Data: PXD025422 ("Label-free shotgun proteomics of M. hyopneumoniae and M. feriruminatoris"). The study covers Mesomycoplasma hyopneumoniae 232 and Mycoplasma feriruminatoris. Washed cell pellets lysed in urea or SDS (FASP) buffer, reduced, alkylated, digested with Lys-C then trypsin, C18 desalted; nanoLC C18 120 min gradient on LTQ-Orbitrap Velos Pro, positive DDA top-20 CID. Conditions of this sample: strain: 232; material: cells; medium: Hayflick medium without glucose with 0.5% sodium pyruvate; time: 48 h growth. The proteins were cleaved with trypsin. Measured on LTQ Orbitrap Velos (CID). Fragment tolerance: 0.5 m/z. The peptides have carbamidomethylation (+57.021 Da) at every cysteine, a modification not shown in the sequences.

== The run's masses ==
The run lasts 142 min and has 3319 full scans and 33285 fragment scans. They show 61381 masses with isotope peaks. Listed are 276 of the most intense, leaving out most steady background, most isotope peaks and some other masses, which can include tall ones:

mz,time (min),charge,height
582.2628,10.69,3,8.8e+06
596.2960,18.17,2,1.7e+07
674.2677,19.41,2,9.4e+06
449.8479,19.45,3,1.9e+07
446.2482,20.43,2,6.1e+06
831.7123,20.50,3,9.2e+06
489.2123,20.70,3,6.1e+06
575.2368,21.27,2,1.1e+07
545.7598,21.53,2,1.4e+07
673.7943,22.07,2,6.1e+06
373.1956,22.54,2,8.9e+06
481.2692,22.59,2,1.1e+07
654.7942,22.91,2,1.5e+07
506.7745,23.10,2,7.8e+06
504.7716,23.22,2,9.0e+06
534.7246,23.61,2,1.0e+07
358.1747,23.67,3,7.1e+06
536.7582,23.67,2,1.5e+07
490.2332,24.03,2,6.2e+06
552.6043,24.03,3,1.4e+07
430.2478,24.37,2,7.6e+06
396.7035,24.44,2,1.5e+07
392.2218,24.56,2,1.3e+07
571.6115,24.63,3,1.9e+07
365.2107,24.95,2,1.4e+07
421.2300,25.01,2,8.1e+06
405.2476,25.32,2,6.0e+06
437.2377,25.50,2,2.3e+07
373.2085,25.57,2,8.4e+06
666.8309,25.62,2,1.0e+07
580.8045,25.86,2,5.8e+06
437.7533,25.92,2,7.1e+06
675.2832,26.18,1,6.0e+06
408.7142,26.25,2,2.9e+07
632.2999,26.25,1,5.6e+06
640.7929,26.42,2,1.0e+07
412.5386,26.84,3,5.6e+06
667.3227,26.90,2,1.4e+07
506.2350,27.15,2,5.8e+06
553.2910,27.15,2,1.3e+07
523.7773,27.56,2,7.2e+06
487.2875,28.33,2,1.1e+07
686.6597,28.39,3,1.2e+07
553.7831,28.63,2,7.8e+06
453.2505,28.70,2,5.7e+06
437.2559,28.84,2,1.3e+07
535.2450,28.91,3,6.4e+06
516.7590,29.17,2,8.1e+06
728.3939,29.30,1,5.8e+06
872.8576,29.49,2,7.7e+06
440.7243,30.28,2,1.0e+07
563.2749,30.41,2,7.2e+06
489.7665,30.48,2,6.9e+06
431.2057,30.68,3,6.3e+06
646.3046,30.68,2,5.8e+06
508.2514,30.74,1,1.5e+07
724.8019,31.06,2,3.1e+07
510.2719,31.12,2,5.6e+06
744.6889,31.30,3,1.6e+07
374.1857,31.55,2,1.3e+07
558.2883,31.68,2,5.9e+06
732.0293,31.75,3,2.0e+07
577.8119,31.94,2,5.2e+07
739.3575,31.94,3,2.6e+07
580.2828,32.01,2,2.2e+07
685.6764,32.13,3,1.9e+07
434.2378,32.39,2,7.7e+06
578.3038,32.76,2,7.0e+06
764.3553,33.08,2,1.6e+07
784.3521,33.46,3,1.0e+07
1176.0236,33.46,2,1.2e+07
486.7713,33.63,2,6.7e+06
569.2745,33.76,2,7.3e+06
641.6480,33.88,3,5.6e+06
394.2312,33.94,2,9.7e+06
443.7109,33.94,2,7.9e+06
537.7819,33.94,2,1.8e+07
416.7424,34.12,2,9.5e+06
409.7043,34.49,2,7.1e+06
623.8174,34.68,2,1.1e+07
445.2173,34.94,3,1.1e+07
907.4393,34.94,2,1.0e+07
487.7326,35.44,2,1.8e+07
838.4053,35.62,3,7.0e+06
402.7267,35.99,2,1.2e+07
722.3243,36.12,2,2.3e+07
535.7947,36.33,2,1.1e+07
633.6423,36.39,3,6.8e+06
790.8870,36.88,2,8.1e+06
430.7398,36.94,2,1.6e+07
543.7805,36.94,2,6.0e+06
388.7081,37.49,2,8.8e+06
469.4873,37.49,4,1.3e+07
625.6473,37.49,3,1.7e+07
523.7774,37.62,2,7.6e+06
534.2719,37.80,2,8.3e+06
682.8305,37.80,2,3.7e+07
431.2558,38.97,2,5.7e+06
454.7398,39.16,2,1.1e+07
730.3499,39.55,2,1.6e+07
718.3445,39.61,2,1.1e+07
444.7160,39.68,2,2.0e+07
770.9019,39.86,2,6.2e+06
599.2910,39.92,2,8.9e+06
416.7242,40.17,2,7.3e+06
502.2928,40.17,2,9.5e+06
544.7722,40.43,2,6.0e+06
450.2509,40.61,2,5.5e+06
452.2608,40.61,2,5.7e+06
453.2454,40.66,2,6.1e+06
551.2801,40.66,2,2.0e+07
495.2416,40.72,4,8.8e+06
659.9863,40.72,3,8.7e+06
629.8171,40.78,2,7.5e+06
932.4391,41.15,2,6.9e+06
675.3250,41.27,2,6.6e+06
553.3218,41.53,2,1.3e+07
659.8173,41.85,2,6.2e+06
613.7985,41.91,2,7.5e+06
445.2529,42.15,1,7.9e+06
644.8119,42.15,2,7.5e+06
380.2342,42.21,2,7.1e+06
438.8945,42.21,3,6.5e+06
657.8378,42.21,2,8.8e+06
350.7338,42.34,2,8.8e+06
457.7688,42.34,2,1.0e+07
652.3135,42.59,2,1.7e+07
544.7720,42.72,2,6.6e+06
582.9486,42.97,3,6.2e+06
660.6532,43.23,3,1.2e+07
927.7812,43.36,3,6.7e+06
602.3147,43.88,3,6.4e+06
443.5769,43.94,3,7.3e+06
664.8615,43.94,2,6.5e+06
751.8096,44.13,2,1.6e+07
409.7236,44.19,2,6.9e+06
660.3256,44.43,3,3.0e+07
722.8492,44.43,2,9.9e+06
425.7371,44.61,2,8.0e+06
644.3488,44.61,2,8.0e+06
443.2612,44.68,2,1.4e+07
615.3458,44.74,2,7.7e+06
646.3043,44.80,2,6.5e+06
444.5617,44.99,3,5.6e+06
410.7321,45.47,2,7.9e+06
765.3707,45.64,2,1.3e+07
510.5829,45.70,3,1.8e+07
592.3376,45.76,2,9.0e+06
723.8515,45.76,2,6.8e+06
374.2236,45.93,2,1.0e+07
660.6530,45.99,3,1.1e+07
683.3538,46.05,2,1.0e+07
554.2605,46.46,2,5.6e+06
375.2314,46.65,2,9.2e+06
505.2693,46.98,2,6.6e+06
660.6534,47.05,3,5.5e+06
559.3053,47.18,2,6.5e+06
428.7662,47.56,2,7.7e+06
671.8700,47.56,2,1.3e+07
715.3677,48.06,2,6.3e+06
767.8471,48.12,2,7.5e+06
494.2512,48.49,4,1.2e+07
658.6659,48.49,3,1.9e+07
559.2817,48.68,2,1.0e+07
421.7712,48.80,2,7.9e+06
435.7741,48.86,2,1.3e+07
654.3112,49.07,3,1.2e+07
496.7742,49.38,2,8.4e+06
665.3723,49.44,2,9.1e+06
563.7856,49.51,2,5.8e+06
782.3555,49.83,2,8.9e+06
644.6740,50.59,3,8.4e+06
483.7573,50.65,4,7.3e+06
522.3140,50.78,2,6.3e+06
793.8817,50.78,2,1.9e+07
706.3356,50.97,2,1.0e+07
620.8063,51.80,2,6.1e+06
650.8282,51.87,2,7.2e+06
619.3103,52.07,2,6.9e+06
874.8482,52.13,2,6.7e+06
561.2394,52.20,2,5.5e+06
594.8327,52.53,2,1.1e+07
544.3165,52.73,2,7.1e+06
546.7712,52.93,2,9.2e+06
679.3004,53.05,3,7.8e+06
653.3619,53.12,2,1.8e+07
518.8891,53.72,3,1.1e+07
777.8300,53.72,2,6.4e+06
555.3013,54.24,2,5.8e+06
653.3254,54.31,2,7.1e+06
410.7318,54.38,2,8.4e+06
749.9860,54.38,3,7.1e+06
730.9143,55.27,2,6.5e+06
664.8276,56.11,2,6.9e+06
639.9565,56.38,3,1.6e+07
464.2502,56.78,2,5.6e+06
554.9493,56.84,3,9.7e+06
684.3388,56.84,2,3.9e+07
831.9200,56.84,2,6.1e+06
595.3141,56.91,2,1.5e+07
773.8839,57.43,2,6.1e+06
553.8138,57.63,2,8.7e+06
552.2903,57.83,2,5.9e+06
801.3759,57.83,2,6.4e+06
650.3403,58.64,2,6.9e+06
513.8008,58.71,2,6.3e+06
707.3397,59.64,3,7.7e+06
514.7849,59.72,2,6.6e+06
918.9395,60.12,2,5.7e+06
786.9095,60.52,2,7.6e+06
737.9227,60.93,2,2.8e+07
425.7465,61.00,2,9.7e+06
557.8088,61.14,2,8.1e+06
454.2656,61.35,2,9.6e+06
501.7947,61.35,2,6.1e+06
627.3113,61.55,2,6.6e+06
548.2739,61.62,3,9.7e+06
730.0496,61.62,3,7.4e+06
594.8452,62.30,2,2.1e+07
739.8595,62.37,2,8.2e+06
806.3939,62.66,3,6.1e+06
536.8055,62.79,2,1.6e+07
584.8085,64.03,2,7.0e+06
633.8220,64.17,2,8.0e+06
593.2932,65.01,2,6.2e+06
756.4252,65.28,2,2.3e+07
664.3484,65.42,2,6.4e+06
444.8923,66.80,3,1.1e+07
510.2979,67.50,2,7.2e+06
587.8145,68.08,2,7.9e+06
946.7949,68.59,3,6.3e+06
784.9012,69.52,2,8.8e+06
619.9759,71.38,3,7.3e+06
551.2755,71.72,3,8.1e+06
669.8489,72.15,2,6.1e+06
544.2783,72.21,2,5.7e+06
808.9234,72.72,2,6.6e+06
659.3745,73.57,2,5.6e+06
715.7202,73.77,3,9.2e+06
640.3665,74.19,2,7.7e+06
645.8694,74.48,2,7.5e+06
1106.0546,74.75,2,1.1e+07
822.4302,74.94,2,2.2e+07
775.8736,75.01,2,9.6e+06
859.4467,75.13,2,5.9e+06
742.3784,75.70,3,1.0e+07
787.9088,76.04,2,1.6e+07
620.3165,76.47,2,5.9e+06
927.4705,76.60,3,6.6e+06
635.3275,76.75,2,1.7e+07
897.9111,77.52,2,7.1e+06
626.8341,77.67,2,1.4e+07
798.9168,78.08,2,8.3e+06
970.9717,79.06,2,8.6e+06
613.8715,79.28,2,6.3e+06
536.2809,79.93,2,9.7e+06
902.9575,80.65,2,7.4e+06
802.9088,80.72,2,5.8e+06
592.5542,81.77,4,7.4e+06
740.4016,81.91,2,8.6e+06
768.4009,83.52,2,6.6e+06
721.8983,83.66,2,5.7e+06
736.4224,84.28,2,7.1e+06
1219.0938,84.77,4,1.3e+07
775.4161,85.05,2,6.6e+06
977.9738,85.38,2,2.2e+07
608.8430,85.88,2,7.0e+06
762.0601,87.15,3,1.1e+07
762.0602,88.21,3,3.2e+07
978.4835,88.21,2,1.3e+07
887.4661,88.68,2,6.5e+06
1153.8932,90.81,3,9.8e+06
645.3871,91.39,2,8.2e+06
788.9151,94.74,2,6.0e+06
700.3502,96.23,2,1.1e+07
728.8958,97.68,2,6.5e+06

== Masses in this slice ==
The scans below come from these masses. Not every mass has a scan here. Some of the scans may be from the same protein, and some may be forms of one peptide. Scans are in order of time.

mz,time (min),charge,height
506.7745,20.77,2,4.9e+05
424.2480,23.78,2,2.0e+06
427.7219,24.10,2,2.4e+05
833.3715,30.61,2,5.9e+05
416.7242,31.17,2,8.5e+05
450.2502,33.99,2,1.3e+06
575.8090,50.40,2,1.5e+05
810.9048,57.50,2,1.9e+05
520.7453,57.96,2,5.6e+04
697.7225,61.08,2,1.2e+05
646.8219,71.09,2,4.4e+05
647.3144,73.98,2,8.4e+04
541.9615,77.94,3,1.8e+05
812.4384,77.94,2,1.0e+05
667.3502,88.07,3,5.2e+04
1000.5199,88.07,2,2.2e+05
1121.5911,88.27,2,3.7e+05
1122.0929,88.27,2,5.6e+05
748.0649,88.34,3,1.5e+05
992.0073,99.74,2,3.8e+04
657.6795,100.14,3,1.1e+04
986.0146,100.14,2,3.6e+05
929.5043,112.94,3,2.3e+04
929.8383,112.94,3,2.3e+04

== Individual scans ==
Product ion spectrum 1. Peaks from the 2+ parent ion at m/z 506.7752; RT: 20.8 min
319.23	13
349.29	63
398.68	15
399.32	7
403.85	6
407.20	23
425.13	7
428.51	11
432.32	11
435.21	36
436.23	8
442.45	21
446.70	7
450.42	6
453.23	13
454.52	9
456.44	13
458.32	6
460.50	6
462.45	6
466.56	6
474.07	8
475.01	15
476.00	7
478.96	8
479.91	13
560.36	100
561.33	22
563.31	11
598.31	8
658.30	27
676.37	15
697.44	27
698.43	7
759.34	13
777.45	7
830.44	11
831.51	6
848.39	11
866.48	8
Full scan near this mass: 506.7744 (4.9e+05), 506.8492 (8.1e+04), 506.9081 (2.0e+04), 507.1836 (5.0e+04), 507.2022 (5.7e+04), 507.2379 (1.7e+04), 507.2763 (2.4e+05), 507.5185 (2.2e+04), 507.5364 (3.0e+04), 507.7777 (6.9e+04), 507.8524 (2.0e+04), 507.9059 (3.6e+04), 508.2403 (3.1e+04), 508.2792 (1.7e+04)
What each peak is: 319.23 y3, 432.32 y4, 560.36 y6, 697.44 y7, 349.29 y7²⁺, 442.45 y9²⁺, 453.23 b4, 435.21 b4-H2O, 563.31 b6-H2O, 676.37 b7-H2O, 777.45 b8-H2O, 848.39 b9-H2O, 398.68 y8²⁺ or b8²⁺, 436.23 b4-H2O iso1, 561.33 y6 iso1, 698.43 y7 iso1
Proposed peptides: {"ESVHGAITAK": 0.99}

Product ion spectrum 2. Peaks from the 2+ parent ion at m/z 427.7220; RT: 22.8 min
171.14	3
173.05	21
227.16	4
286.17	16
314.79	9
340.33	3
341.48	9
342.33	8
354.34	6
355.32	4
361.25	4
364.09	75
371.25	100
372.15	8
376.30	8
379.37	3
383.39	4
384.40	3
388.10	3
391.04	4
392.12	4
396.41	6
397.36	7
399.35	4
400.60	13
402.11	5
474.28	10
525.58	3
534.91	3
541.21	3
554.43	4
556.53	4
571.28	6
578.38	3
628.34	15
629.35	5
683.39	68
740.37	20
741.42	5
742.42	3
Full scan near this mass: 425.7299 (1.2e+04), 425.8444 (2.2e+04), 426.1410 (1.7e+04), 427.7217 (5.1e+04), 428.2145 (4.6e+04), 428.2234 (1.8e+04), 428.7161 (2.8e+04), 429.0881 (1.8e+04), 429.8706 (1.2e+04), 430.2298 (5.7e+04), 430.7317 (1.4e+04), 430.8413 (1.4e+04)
What each peak is: none made
Proposed peptides: unassigned

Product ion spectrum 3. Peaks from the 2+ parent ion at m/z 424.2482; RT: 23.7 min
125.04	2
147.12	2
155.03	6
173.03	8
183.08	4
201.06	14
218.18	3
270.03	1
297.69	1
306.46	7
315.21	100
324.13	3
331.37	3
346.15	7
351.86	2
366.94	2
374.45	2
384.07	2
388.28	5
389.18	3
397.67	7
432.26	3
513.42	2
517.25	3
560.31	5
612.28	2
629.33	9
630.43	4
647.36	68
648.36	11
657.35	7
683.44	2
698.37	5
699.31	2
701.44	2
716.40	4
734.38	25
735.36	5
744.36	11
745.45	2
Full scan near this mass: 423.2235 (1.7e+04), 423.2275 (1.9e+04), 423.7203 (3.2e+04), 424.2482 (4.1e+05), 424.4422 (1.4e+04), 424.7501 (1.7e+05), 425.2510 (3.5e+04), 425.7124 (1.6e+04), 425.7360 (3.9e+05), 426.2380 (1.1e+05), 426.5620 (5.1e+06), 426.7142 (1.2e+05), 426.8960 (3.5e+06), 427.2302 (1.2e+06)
What each peak is: 147.12 y1, 218.18 y2, 432.26 y4, 560.31 y5, 647.36 y6, 324.13 y6²⁺, 734.38 y7, 201.06 b2, 517.25 b5, 629.33 y6-H2O, 315.21 y6-H2O²⁺, 716.40 y7-H2O, 183.08 b2-H2O, 612.28 b6-H2O, 173.03 a2, 388.28 a4, 648.36 y6 iso1, 735.36 y7 iso1
Proposed peptides: {"LSSQTIAK": 0.99}

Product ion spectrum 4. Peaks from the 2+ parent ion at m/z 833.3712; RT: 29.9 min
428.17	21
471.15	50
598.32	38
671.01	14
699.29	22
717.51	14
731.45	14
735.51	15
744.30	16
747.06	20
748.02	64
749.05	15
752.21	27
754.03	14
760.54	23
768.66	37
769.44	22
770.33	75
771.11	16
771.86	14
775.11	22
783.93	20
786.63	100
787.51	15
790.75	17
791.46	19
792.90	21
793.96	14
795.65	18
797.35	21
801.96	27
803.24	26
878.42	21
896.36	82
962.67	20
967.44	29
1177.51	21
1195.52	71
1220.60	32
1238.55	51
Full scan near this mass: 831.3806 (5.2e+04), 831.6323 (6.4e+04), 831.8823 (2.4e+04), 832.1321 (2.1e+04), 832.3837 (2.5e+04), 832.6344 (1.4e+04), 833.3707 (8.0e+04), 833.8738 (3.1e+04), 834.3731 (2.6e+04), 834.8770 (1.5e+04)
What each peak is: none made
Proposed peptides: no peptide assigned

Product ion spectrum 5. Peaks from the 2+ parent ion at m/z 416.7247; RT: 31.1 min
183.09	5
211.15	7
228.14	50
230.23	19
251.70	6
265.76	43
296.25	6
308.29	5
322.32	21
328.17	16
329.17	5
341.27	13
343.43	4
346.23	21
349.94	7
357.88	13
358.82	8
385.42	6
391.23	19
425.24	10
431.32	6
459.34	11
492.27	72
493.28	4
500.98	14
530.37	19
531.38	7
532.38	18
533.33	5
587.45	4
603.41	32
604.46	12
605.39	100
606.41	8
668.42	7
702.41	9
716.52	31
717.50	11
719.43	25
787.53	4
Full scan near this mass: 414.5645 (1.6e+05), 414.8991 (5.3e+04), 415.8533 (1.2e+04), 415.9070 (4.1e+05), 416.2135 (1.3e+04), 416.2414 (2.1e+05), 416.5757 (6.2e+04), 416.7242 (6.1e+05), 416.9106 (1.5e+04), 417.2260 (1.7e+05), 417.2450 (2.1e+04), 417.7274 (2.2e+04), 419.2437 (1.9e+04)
What each peak is: 391.23 y3, 492.27 y4, 605.39 y5, 719.43 y6, 228.14 b2, 341.27 b3, 587.45 y5-H2O, 702.41 y6-NH3, 211.15 b2-NH3, 425.24 b4-NH3, 668.42 b6-NH3, 493.28 y4 iso1, 606.41 y5 iso1
Proposed peptides: {"INITKDE": 0.99}

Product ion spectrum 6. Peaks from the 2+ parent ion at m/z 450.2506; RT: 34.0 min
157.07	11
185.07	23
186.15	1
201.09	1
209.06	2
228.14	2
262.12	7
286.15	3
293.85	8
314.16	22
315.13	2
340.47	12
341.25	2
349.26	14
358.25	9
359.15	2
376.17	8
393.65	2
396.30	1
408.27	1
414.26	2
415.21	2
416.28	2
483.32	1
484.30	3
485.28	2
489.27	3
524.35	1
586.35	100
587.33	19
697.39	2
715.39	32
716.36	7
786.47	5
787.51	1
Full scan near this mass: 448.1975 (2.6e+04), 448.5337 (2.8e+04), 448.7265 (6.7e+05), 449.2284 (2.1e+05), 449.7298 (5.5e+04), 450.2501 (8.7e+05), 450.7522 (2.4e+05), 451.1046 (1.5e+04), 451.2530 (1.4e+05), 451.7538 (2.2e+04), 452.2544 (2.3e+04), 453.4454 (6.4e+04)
What each peak is: 262.12 y2, 376.17 y3, 489.27 y4, 586.35 y5, 293.85 y5²⁺, 715.39 y6, 786.47 y7, 185.07 b2, 314.16 b3, 349.26 y6-H2O²⁺, 286.15 a3, 157.07 y1-H2O or a2, 358.25 y6²⁺ or y3-H2O, 587.33 y5 iso1, 716.36 y6 iso1, 787.51 y7 iso1
Proposed peptides: {"LAEPLNSR": 0.99}

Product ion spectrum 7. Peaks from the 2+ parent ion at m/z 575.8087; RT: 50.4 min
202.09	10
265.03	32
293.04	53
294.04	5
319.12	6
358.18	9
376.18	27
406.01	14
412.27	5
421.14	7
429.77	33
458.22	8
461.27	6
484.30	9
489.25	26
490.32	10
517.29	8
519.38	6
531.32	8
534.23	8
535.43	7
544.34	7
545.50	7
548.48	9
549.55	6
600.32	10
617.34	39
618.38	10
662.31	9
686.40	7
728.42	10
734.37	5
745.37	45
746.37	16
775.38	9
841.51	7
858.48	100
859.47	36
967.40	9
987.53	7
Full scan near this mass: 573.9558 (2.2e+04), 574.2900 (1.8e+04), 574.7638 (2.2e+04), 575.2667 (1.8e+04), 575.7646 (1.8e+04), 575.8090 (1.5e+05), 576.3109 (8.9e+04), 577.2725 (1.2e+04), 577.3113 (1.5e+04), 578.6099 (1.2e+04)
What each peak is: 319.12 y3, 376.18 y4, 489.25 y5, 617.34 y6, 745.37 y7, 858.48 y8, 429.77 y8²⁺, 293.04 b2, 534.23 b4, 662.31 b5, 775.38 b6, 358.18 y4-H2O, 600.32 y6-NH3, 728.42 y7-NH3, 841.51 y8-NH3, 517.29 b4-NH3, 265.03 a2, 490.32 y5 iso1, 618.38 y6 iso1, 746.37 y7 iso1, 859.47 y8 iso1
Proposed peptides: {"YELQQIGTAK": 0.99}

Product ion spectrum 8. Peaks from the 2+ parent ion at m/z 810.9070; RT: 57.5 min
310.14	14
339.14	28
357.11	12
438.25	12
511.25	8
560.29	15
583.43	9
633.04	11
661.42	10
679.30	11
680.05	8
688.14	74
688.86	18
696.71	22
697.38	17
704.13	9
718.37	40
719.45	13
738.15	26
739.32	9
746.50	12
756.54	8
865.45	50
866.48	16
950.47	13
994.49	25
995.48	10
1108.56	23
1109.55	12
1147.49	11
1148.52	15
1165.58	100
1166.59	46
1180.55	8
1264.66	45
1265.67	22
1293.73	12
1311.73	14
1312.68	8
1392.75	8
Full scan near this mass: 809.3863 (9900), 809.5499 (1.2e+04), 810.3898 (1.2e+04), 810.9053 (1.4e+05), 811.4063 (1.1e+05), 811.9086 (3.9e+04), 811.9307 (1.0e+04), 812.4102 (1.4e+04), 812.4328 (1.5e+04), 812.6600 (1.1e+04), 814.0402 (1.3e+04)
What each peak is: 310.14 y2, 560.29 y4, 661.42 y5, 718.37 y6, 865.45 y7, 994.49 y8, 1108.56 y9, 1165.58 y10, 583.43 y10²⁺, 1264.66 y11, 633.04 y11²⁺, 1392.75 y12, 746.50 y13²⁺, 357.11 b3, 756.54 b7, 1311.73 b12, 1147.49 y10-H2O, 1148.52 y10-NH3, 339.14 b3-H2O, 438.25 b4-H2O, 1180.55 b11-H2O, 719.45 y6 iso1, 866.48 y7 iso1, 995.48 y8 iso1, 1109.55 y9 iso1, 1166.59 y10 iso1, 1265.67 y11 iso1, 1312.68 b12 iso1
Proposed peptides: {"EVQVGNEFGTHIYK": 0.99}

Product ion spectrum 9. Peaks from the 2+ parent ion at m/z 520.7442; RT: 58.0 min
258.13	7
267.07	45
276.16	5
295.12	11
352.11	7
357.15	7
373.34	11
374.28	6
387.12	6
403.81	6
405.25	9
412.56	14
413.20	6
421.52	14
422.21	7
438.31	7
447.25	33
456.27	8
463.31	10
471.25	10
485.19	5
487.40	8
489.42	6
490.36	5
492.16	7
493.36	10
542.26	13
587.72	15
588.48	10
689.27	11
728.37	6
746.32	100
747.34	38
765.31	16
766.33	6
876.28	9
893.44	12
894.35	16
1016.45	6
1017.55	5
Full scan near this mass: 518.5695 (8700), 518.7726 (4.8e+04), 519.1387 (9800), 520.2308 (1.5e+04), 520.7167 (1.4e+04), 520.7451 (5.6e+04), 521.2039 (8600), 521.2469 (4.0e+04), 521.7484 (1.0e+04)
What each peak is: 276.16 y2, 405.25 y3, 542.26 y4, 689.27 y5, 746.32 y6, 893.44 y7, 447.25 y7²⁺, 295.12 b2, 352.11 b3, 765.31 b6, 894.35 b7, 258.13 y2-H2O, 387.12 y3-H2O, 728.37 y6-H2O, 438.31 y7-H2O²⁺, 267.07 a2, 471.25 a4, 876.28 b7-H2O or y7-NH3, 747.34 y6 iso1, 766.33 b6 iso1
Proposed peptides: {"FFGFHEEK": 0.99}

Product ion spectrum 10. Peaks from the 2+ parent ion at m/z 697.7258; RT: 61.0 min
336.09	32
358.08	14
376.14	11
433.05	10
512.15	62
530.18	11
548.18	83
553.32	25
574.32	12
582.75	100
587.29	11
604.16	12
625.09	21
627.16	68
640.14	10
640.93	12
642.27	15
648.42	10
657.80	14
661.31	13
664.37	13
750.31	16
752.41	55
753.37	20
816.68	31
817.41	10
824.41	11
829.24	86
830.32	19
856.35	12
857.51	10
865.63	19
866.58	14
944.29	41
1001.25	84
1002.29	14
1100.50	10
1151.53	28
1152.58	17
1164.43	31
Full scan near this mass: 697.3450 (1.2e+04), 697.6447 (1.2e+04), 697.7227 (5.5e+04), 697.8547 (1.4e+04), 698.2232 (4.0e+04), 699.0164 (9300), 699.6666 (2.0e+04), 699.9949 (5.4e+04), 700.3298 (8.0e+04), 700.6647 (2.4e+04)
What each peak is: none made
Proposed peptides: none found

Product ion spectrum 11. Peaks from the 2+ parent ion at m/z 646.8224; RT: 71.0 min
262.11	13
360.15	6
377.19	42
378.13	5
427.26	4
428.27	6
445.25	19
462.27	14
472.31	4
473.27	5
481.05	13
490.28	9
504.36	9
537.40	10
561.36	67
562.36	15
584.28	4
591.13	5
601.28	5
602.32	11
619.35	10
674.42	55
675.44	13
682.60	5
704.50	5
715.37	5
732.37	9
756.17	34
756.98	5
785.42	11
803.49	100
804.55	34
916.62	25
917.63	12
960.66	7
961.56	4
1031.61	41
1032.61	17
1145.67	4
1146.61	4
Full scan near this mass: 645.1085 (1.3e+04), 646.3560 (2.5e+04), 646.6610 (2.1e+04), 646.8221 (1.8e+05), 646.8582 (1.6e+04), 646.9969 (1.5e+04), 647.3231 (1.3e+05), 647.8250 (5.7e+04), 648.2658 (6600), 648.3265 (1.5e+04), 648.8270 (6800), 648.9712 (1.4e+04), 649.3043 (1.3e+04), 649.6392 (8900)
What each peak is: 504.36 y4, 561.36 y5, 674.42 y6, 803.49 y7, 916.62 y8, 1031.61 y9, 1145.67 y10, 262.11 b2, 377.19 b3, 490.28 b4, 619.35 b5, 732.37 b6, 1146.61 b10, 785.42 y7-H2O, 360.15 b3-NH3, 472.31 b4-H2O, 473.27 b4-NH3, 601.28 b5-H2O, 602.32 b5-NH3, 715.37 b6-NH3, 462.27 a4, 704.50 a6, 378.13 b3 iso1, 562.36 y5 iso1, 675.44 y6 iso1, 804.55 y7 iso1, 917.63 y8 iso1, 1032.61 y9 iso1
Proposed peptides: {"FNDIEIGDELK": 0.99}

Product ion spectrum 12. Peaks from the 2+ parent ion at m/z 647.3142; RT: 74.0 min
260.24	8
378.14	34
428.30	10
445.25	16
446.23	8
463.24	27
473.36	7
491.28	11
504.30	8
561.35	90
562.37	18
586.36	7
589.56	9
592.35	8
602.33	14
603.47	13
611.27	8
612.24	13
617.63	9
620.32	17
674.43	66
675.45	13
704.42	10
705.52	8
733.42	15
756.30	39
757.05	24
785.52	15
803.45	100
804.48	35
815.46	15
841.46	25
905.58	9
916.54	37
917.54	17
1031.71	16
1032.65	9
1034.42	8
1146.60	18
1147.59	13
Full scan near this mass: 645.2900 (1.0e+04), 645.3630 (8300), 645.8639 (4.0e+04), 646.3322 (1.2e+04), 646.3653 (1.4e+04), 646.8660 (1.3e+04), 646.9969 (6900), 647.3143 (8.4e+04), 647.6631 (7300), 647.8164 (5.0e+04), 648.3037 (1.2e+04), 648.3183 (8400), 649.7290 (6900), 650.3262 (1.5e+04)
Relative to scan 11, the neutral mass is about 0.98 Da heavier. Recurring here: that scan's y4, y5, y6, y7, y8 and y9.
What each peak is: 260.24 y2, 504.30 y4, 561.35 y5, 674.43 y6, 803.45 y7, 916.54 y8, 1031.71 y9, 1146.60 y10, 378.14 b3, 491.28 b4, 620.32 b5, 733.42 b6, 905.58 b8, 1034.42 b9, 1147.59 b10, 785.52 y7-H2O, 473.36 b4-H2O, 602.33 b5-H2O, 463.24 a4, 592.35 a5, 562.37 y5 iso1, 675.45 y6 iso1, 804.48 y7 iso1, 917.54 y8 iso1, 1032.65 y9 iso1
Proposed peptides: {"FN(+0.98)DIEIGDELK": 0.98}

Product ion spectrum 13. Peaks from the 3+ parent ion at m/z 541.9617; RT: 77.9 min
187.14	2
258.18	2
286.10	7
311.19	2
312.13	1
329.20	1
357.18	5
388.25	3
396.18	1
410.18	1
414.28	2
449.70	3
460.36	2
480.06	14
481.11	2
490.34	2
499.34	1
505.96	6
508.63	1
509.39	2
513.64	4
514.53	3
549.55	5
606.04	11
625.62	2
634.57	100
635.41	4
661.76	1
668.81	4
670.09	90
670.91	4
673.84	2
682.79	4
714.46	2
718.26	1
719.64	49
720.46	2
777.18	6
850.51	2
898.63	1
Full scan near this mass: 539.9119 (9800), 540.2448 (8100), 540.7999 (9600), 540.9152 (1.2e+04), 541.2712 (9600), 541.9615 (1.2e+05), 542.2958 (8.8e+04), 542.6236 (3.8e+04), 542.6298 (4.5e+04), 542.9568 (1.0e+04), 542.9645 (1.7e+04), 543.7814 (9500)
What each peak is: 449.70 y8²⁺, 549.55 y10²⁺, 606.04 y11²⁺, 634.57 y12²⁺, 670.09 y13²⁺, 719.64 y14²⁺, 480.06 y14³⁺, 777.18 y15²⁺, 286.10 b3, 357.18 b4, 414.28 b5, 509.39 b6-H2O
Proposed peptides: {"ADVAGIAQALHSTIEK": 0.99}

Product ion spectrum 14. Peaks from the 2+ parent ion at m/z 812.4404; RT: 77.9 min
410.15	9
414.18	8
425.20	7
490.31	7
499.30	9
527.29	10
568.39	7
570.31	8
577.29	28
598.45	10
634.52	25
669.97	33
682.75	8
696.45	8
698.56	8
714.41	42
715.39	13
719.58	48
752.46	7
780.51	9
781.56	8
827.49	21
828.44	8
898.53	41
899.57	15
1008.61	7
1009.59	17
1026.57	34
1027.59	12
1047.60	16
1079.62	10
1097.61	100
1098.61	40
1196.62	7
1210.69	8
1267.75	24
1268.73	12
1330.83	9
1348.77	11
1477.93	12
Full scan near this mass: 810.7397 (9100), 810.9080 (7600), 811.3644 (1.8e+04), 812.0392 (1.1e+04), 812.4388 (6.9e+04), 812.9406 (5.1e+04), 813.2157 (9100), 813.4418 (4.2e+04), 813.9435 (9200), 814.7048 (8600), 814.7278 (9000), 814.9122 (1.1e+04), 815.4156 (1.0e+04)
Same neutral mass as scan 13, at another charge and at about the same time. The peaks in common include that scan's b5, y12²⁺, y13²⁺ and y14²⁺.
What each peak is: 490.31 y4, 577.29 y5, 714.41 y6, 827.49 y7, 898.53 y8, 1026.57 y9, 1097.61 y10, 1210.69 y11, 1267.75 y12, 634.52 y12²⁺, 669.97 y13²⁺, 719.58 y14²⁺, 414.18 b5, 527.29 b6, 598.45 b7, 1047.60 b11, 1348.77 b14, 1477.93 b15, 696.45 y6-H2O, 1008.61 y9-H2O, 1009.59 y9-NH3, 1079.62 y10-H2O, 780.51 b9-NH3, 1330.83 b14-H2O, 499.30 a6, 570.31 a7, 698.56 a8, 715.39 y6 iso1, 828.44 y7 iso1, 899.57 y8 iso1, 1027.59 y9 iso1, 1098.61 y10 iso1, 1268.73 y12 iso1
Proposed peptides: {"ADVAGIAQALHSTIEK": 0.99}

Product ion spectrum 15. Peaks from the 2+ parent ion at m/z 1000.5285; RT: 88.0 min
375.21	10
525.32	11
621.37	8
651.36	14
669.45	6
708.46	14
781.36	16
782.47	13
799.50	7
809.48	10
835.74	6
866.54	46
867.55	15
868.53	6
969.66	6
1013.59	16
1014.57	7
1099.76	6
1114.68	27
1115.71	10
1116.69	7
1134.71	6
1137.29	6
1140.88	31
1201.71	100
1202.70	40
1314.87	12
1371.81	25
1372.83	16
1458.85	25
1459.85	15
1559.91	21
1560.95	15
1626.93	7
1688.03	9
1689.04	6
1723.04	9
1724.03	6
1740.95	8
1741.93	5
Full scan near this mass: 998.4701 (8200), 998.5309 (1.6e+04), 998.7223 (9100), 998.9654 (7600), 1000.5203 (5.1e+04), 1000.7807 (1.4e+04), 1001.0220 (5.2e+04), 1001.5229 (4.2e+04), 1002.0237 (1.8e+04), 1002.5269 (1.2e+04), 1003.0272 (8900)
What each peak is: 375.21 y3, 621.37 y5, 708.46 y6, 809.48 y7, 866.54 y8, 1013.59 y9, 1114.68 y10, 1201.71 y11, 1314.87 y12, 1371.81 y13, 1458.85 y14, 1559.91 y15, 1688.03 y16, 799.50 b8, 1134.71 b11, 1740.95 b17, 835.74 y16-H2O²⁺, 525.32 b5-NH3, 669.45 b7-NH3, 969.66 b10-H2O, 1723.04 b17-H2O, 867.55 y8 iso1, 1014.57 y9 iso1, 1115.71 y10 iso1, 1202.70 y11 iso1, 1372.83 y13 iso1, 1459.85 y14 iso1, 1560.95 y15 iso1, 1689.04 y16 iso1, 1741.93 b17 iso1
Proposed peptides: {"QAIQTSGISTFGTSFVDIK": 0.90}

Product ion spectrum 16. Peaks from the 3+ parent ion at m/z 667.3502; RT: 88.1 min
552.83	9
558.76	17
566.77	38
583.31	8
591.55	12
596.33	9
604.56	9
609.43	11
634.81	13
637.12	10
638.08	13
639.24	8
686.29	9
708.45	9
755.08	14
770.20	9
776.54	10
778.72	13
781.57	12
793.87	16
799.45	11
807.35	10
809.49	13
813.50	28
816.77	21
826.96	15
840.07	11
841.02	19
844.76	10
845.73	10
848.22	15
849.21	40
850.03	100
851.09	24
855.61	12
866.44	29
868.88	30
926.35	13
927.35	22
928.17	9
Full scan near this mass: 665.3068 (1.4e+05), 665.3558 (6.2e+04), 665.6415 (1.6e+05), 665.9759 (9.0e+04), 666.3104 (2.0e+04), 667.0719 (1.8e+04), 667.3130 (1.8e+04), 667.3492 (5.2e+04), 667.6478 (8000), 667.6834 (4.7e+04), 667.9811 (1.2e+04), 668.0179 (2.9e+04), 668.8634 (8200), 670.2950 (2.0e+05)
Same neutral mass as scan 15, in a different charge state and at about the same time. Shared peaks include that scan's b8, y6, y7 and y8.
What each peak is: 708.45 y6, 809.49 y7, 866.44 y8, 844.76 y16²⁺, 799.45 b8, 596.33 b12²⁺, 813.50 b16²⁺, 686.29 b7 or y13²⁺
Proposed peptides: {"QAIQTSGISTFGTSFVDIK": 0.90}

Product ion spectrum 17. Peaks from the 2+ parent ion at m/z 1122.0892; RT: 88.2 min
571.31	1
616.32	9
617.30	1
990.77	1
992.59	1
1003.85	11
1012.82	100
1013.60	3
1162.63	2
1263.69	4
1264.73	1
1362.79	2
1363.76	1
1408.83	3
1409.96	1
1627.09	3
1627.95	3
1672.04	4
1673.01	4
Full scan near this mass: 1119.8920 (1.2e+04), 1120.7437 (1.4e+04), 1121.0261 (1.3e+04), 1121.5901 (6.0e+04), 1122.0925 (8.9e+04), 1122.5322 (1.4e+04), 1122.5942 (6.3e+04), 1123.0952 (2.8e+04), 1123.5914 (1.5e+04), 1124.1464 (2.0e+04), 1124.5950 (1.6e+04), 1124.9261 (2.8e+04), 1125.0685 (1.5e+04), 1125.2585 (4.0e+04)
What each peak is: 616.32 y6, 992.59 y9, 1162.63 y11, 1263.69 y12, 1362.79 y13, 1672.04 y16, 1012.82 y20²⁺, 571.31 b6, 1627.09 b16, 1003.85 y20-H2O²⁺, 617.30 y6 iso1, 1264.73 y12 iso1, 1363.76 y13 iso1, 1627.95 b16 iso1, 1673.01 y16 iso1
Proposed peptides: {"FAPPGTPVIVTGLNYVPEAGDK with an M+1 precursor": 0.85}

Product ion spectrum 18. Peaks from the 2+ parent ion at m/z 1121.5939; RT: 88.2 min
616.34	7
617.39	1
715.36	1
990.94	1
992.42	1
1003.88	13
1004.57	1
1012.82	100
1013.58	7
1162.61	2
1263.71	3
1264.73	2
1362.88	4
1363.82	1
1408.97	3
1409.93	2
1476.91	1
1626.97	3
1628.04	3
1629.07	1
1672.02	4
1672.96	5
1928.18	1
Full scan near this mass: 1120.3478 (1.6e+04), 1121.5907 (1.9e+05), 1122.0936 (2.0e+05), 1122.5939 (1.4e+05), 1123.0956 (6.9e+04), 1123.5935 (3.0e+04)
What each peak is: 616.34 y6, 715.36 y7, 1162.61 y11, 1263.71 y12, 1362.88 y13, 1672.02 y16, 1012.82 y20²⁺, 1626.97 b16, 1003.88 y20-H2O²⁺, 617.39 y6 iso1, 1264.73 y12 iso1, 1363.82 y13 iso1, 1628.04 b16 iso1, 1672.96 y16 iso1
Proposed peptides: {"FAPPGTPVIVTGLNYVPEAGDK": 0.90}

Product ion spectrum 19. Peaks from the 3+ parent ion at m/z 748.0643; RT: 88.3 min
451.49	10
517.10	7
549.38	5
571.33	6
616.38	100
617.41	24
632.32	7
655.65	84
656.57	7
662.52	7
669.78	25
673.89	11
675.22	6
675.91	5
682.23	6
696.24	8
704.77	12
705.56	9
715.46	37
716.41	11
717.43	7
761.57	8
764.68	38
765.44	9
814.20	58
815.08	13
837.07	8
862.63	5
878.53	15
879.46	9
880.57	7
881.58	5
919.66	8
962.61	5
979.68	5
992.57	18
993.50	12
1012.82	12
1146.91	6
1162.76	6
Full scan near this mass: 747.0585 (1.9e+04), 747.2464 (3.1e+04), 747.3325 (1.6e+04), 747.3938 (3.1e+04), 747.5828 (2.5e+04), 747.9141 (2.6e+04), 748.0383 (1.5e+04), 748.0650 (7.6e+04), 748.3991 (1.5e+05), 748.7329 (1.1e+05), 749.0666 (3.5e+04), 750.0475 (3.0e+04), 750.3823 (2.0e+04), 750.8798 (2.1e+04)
The same neutral mass as scan 18, in a different charge state and at about the same time. Shared peaks include scan 18's y6, y7, y11 and y20²⁺.
What each peak is: 616.38 y6, 715.46 y7, 878.53 y8, 992.57 y9, 1162.76 y11, 632.32 y12²⁺, 682.23 y13²⁺, 1012.82 y20²⁺, 571.33 b6, 979.68 b10, 764.68 b15²⁺, 814.20 b16²⁺, 617.41 y6 iso1, 716.41 y7 iso1, 879.46 y8 iso1, 993.50 y9 iso1
Proposed peptides: {"FAPPGTPVIVTGLNYVPEAGDK": 0.90}

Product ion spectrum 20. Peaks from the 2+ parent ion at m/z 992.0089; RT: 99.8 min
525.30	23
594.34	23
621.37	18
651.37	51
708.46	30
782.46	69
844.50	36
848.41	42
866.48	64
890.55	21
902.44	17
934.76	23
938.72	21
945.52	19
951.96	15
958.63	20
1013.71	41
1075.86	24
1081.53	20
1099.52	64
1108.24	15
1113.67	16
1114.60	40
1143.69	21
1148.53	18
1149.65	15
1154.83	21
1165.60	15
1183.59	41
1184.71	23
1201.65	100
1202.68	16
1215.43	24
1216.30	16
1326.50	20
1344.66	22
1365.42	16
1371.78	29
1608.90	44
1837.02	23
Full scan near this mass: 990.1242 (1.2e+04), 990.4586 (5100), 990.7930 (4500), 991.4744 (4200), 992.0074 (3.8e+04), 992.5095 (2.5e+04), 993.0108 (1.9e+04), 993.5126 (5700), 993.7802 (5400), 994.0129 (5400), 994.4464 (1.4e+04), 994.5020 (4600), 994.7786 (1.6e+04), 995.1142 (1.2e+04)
Against scan 16, the neutral mass is about 17.03 Da lighter. Shared peaks include scan 16's y6, y8 and y16²⁺. Moved by the same mass: scan 16's b8 to 782.46.
What each peak is: 621.37 y5, 708.46 y6, 866.48 y8, 1013.71 y9, 1114.60 y10, 1201.65 y11, 1371.78 y13, 844.50 y16²⁺, 525.30 b5, 782.46 b8, 1608.90 b16, 1837.02 b18, 594.34 b6-H2O, 651.37 b7-H2O, 1099.52 b11-H2O, 1344.66 b14-H2O, 1202.68 y11 iso1
Proposed peptides: {"(-17.03)-QAIQTSGISTFGTSFVDIK": 0.99}

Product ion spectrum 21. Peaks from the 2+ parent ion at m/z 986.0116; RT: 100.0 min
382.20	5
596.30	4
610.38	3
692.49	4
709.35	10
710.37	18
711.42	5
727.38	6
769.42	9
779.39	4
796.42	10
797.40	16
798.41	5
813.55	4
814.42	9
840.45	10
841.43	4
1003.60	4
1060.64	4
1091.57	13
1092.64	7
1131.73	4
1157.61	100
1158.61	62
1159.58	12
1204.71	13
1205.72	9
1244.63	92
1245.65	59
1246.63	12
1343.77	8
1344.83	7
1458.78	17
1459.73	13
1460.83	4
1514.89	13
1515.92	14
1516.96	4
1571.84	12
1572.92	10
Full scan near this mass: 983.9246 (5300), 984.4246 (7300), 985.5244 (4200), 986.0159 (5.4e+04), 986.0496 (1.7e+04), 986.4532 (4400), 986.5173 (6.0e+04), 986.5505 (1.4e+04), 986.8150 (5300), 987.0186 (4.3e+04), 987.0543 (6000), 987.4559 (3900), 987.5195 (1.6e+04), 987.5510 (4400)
What each peak is: 769.42 y6, 840.45 y7, 1003.60 y8, 1060.64 y9, 1157.61 y10, 1244.63 y11, 1343.77 y12, 1458.78 y13, 1571.84 y14, 727.38 b7, 814.42 b8, 1131.73 b11, 382.20 b4-H2O, 610.38 b6-H2O, 709.35 b7-H2O, 710.37 b7-NH3, 796.42 b8-H2O, 797.40 b8-NH3, 711.42 b7-NH3 iso1, 798.41 b8-NH3 iso1, 841.43 y7 iso1, 1158.61 y10 iso1, 1245.65 y11 iso1, 1344.83 y12 iso1, 1459.73 y13 iso1, 1572.92 y14 iso1
Proposed peptides: {"ANTIIDVSPGYATNFLFK": 0.99}

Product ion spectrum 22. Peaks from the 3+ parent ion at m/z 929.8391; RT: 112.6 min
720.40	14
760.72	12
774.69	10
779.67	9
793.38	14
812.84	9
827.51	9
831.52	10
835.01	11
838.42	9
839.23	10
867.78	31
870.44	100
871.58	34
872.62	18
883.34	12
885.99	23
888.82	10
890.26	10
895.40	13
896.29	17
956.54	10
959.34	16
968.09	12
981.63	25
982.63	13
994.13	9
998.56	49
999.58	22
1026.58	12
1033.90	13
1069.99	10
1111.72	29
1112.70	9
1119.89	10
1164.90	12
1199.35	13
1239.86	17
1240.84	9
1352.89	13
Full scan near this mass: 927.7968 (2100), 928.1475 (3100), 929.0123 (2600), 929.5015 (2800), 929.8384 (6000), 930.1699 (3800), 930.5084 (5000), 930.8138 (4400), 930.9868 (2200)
What each peak is: 870.44 y8, 998.56 y9, 1111.72 y10, 1239.86 y11, 1352.89 y12, 720.40 b6, 883.34 b7, 774.69 b15²⁺, 838.42 b16²⁺, 959.34 b18²⁺, 981.63 y9-NH3, 895.40 b17²⁺ or y17²⁺, 871.58 y8 iso1, 982.63 y9-NH3 iso1, 999.58 y9 iso1, 1112.70 y10 iso1, 1240.84 y11 iso1
Proposed peptides: {"KVDDYVYGGGPGLLLQIQPVVDALEK with an M+1 precursor": 0.90}

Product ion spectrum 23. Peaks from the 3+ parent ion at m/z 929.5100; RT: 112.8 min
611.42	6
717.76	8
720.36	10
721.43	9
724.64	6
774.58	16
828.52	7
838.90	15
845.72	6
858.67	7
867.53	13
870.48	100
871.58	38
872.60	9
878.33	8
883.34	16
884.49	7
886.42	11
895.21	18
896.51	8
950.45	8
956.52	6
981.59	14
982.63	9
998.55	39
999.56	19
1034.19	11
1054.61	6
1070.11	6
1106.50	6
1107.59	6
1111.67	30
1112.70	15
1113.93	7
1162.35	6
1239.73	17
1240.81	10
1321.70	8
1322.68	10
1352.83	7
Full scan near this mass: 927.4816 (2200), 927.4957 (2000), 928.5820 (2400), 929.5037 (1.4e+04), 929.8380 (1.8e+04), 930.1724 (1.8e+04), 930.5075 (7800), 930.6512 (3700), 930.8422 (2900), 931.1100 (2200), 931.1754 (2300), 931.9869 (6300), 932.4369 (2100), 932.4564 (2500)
What each peak is: 870.48 y8, 998.55 y9, 1111.67 y10, 1239.73 y11, 1352.83 y12, 1034.19 y20²⁺, 720.36 b6, 883.34 b7, 1054.61 b10, 1321.70 b13, 717.76 b14²⁺, 774.58 b15²⁺, 838.90 b16²⁺, 895.21 b17²⁺, 1106.50 b21²⁺, 981.59 y9-NH3, 871.58 y8 iso1, 884.49 b7 iso1, 982.63 y9-NH3 iso1, 999.56 y9 iso1, 1112.70 y10 iso1, 1240.81 y11 iso1
Proposed peptides: {"KVDDYVYGGGPGLLLQIQPVVDALEK": 0.90}

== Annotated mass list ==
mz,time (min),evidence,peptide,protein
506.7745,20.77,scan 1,ESVHGAITAK,rplI
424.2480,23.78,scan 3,LSSQTIAK,rplI
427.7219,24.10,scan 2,no label,-
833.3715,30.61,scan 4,no label,-
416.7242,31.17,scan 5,INITKDE,rplI
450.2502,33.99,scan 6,LAEPLNSR,rplI
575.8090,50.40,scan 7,YELQQIGTAK,infB
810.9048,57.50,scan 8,EVQVGNEFGTHIYK,infB
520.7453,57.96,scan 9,FFGFHEEK,infB
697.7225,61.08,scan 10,no label,-
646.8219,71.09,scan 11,FNDIEIGDELK,infB
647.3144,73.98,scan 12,FN(+0.98)DIEIGDELK,infB
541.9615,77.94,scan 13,ADVAGIAQALHSTIEK,infB
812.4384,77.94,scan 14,ADVAGIAQALHSTIEK,infB
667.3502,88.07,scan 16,QAIQTSGISTFGTSFVDIK,rplI
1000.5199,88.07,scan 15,QAIQTSGISTFGTSFVDIK,rplI
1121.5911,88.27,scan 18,FAPPGTPVIVTGLNYVPEAGDK,infB
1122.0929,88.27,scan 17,FAPPGTPVIVTGLNYVPEAGDK with an M+1 precursor,infB
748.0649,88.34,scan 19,FAPPGTPVIVTGLNYVPEAGDK,infB
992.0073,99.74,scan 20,(-17.03)-QAIQTSGISTFGTSFVDIK,rplI
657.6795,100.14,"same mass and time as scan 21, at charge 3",ANTIIDVSPGYATNFLFK,rplI
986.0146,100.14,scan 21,ANTIIDVSPGYATNFLFK,rplI
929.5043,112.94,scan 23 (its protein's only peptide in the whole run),KVDDYVYGGGPGLLLQIQPVVDALEK,trmD (rests on one peptide)
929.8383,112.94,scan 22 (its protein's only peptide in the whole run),KVDDYVYGGGPGLLLQIQPVVDALEK with an M+1 precursor,trmD (rests on one peptide)

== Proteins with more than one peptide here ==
- Scans 1, 3, 5, 6, 15, 16, 20 and 21: 6 peptides of Large ribosomal subunit protein bL9 (rplI, Q5ZZP2, Mesomycoplasma hyopneumoniae). These scans cover residues 14-31, 34-41, 85-94, 110-136 and 139-145 of its 145 residues.
- Scans 7, 8, 9, 11, 12, 13, 14, 17, 18 and 19: 6 peptides of Translation initiation factor IF-2 (infB, Q5ZZV6, Mesomycoplasma hyopneumoniae). These scans cover residues 341-370, 407-422, 502-511 and 566-590 of its 599 residues.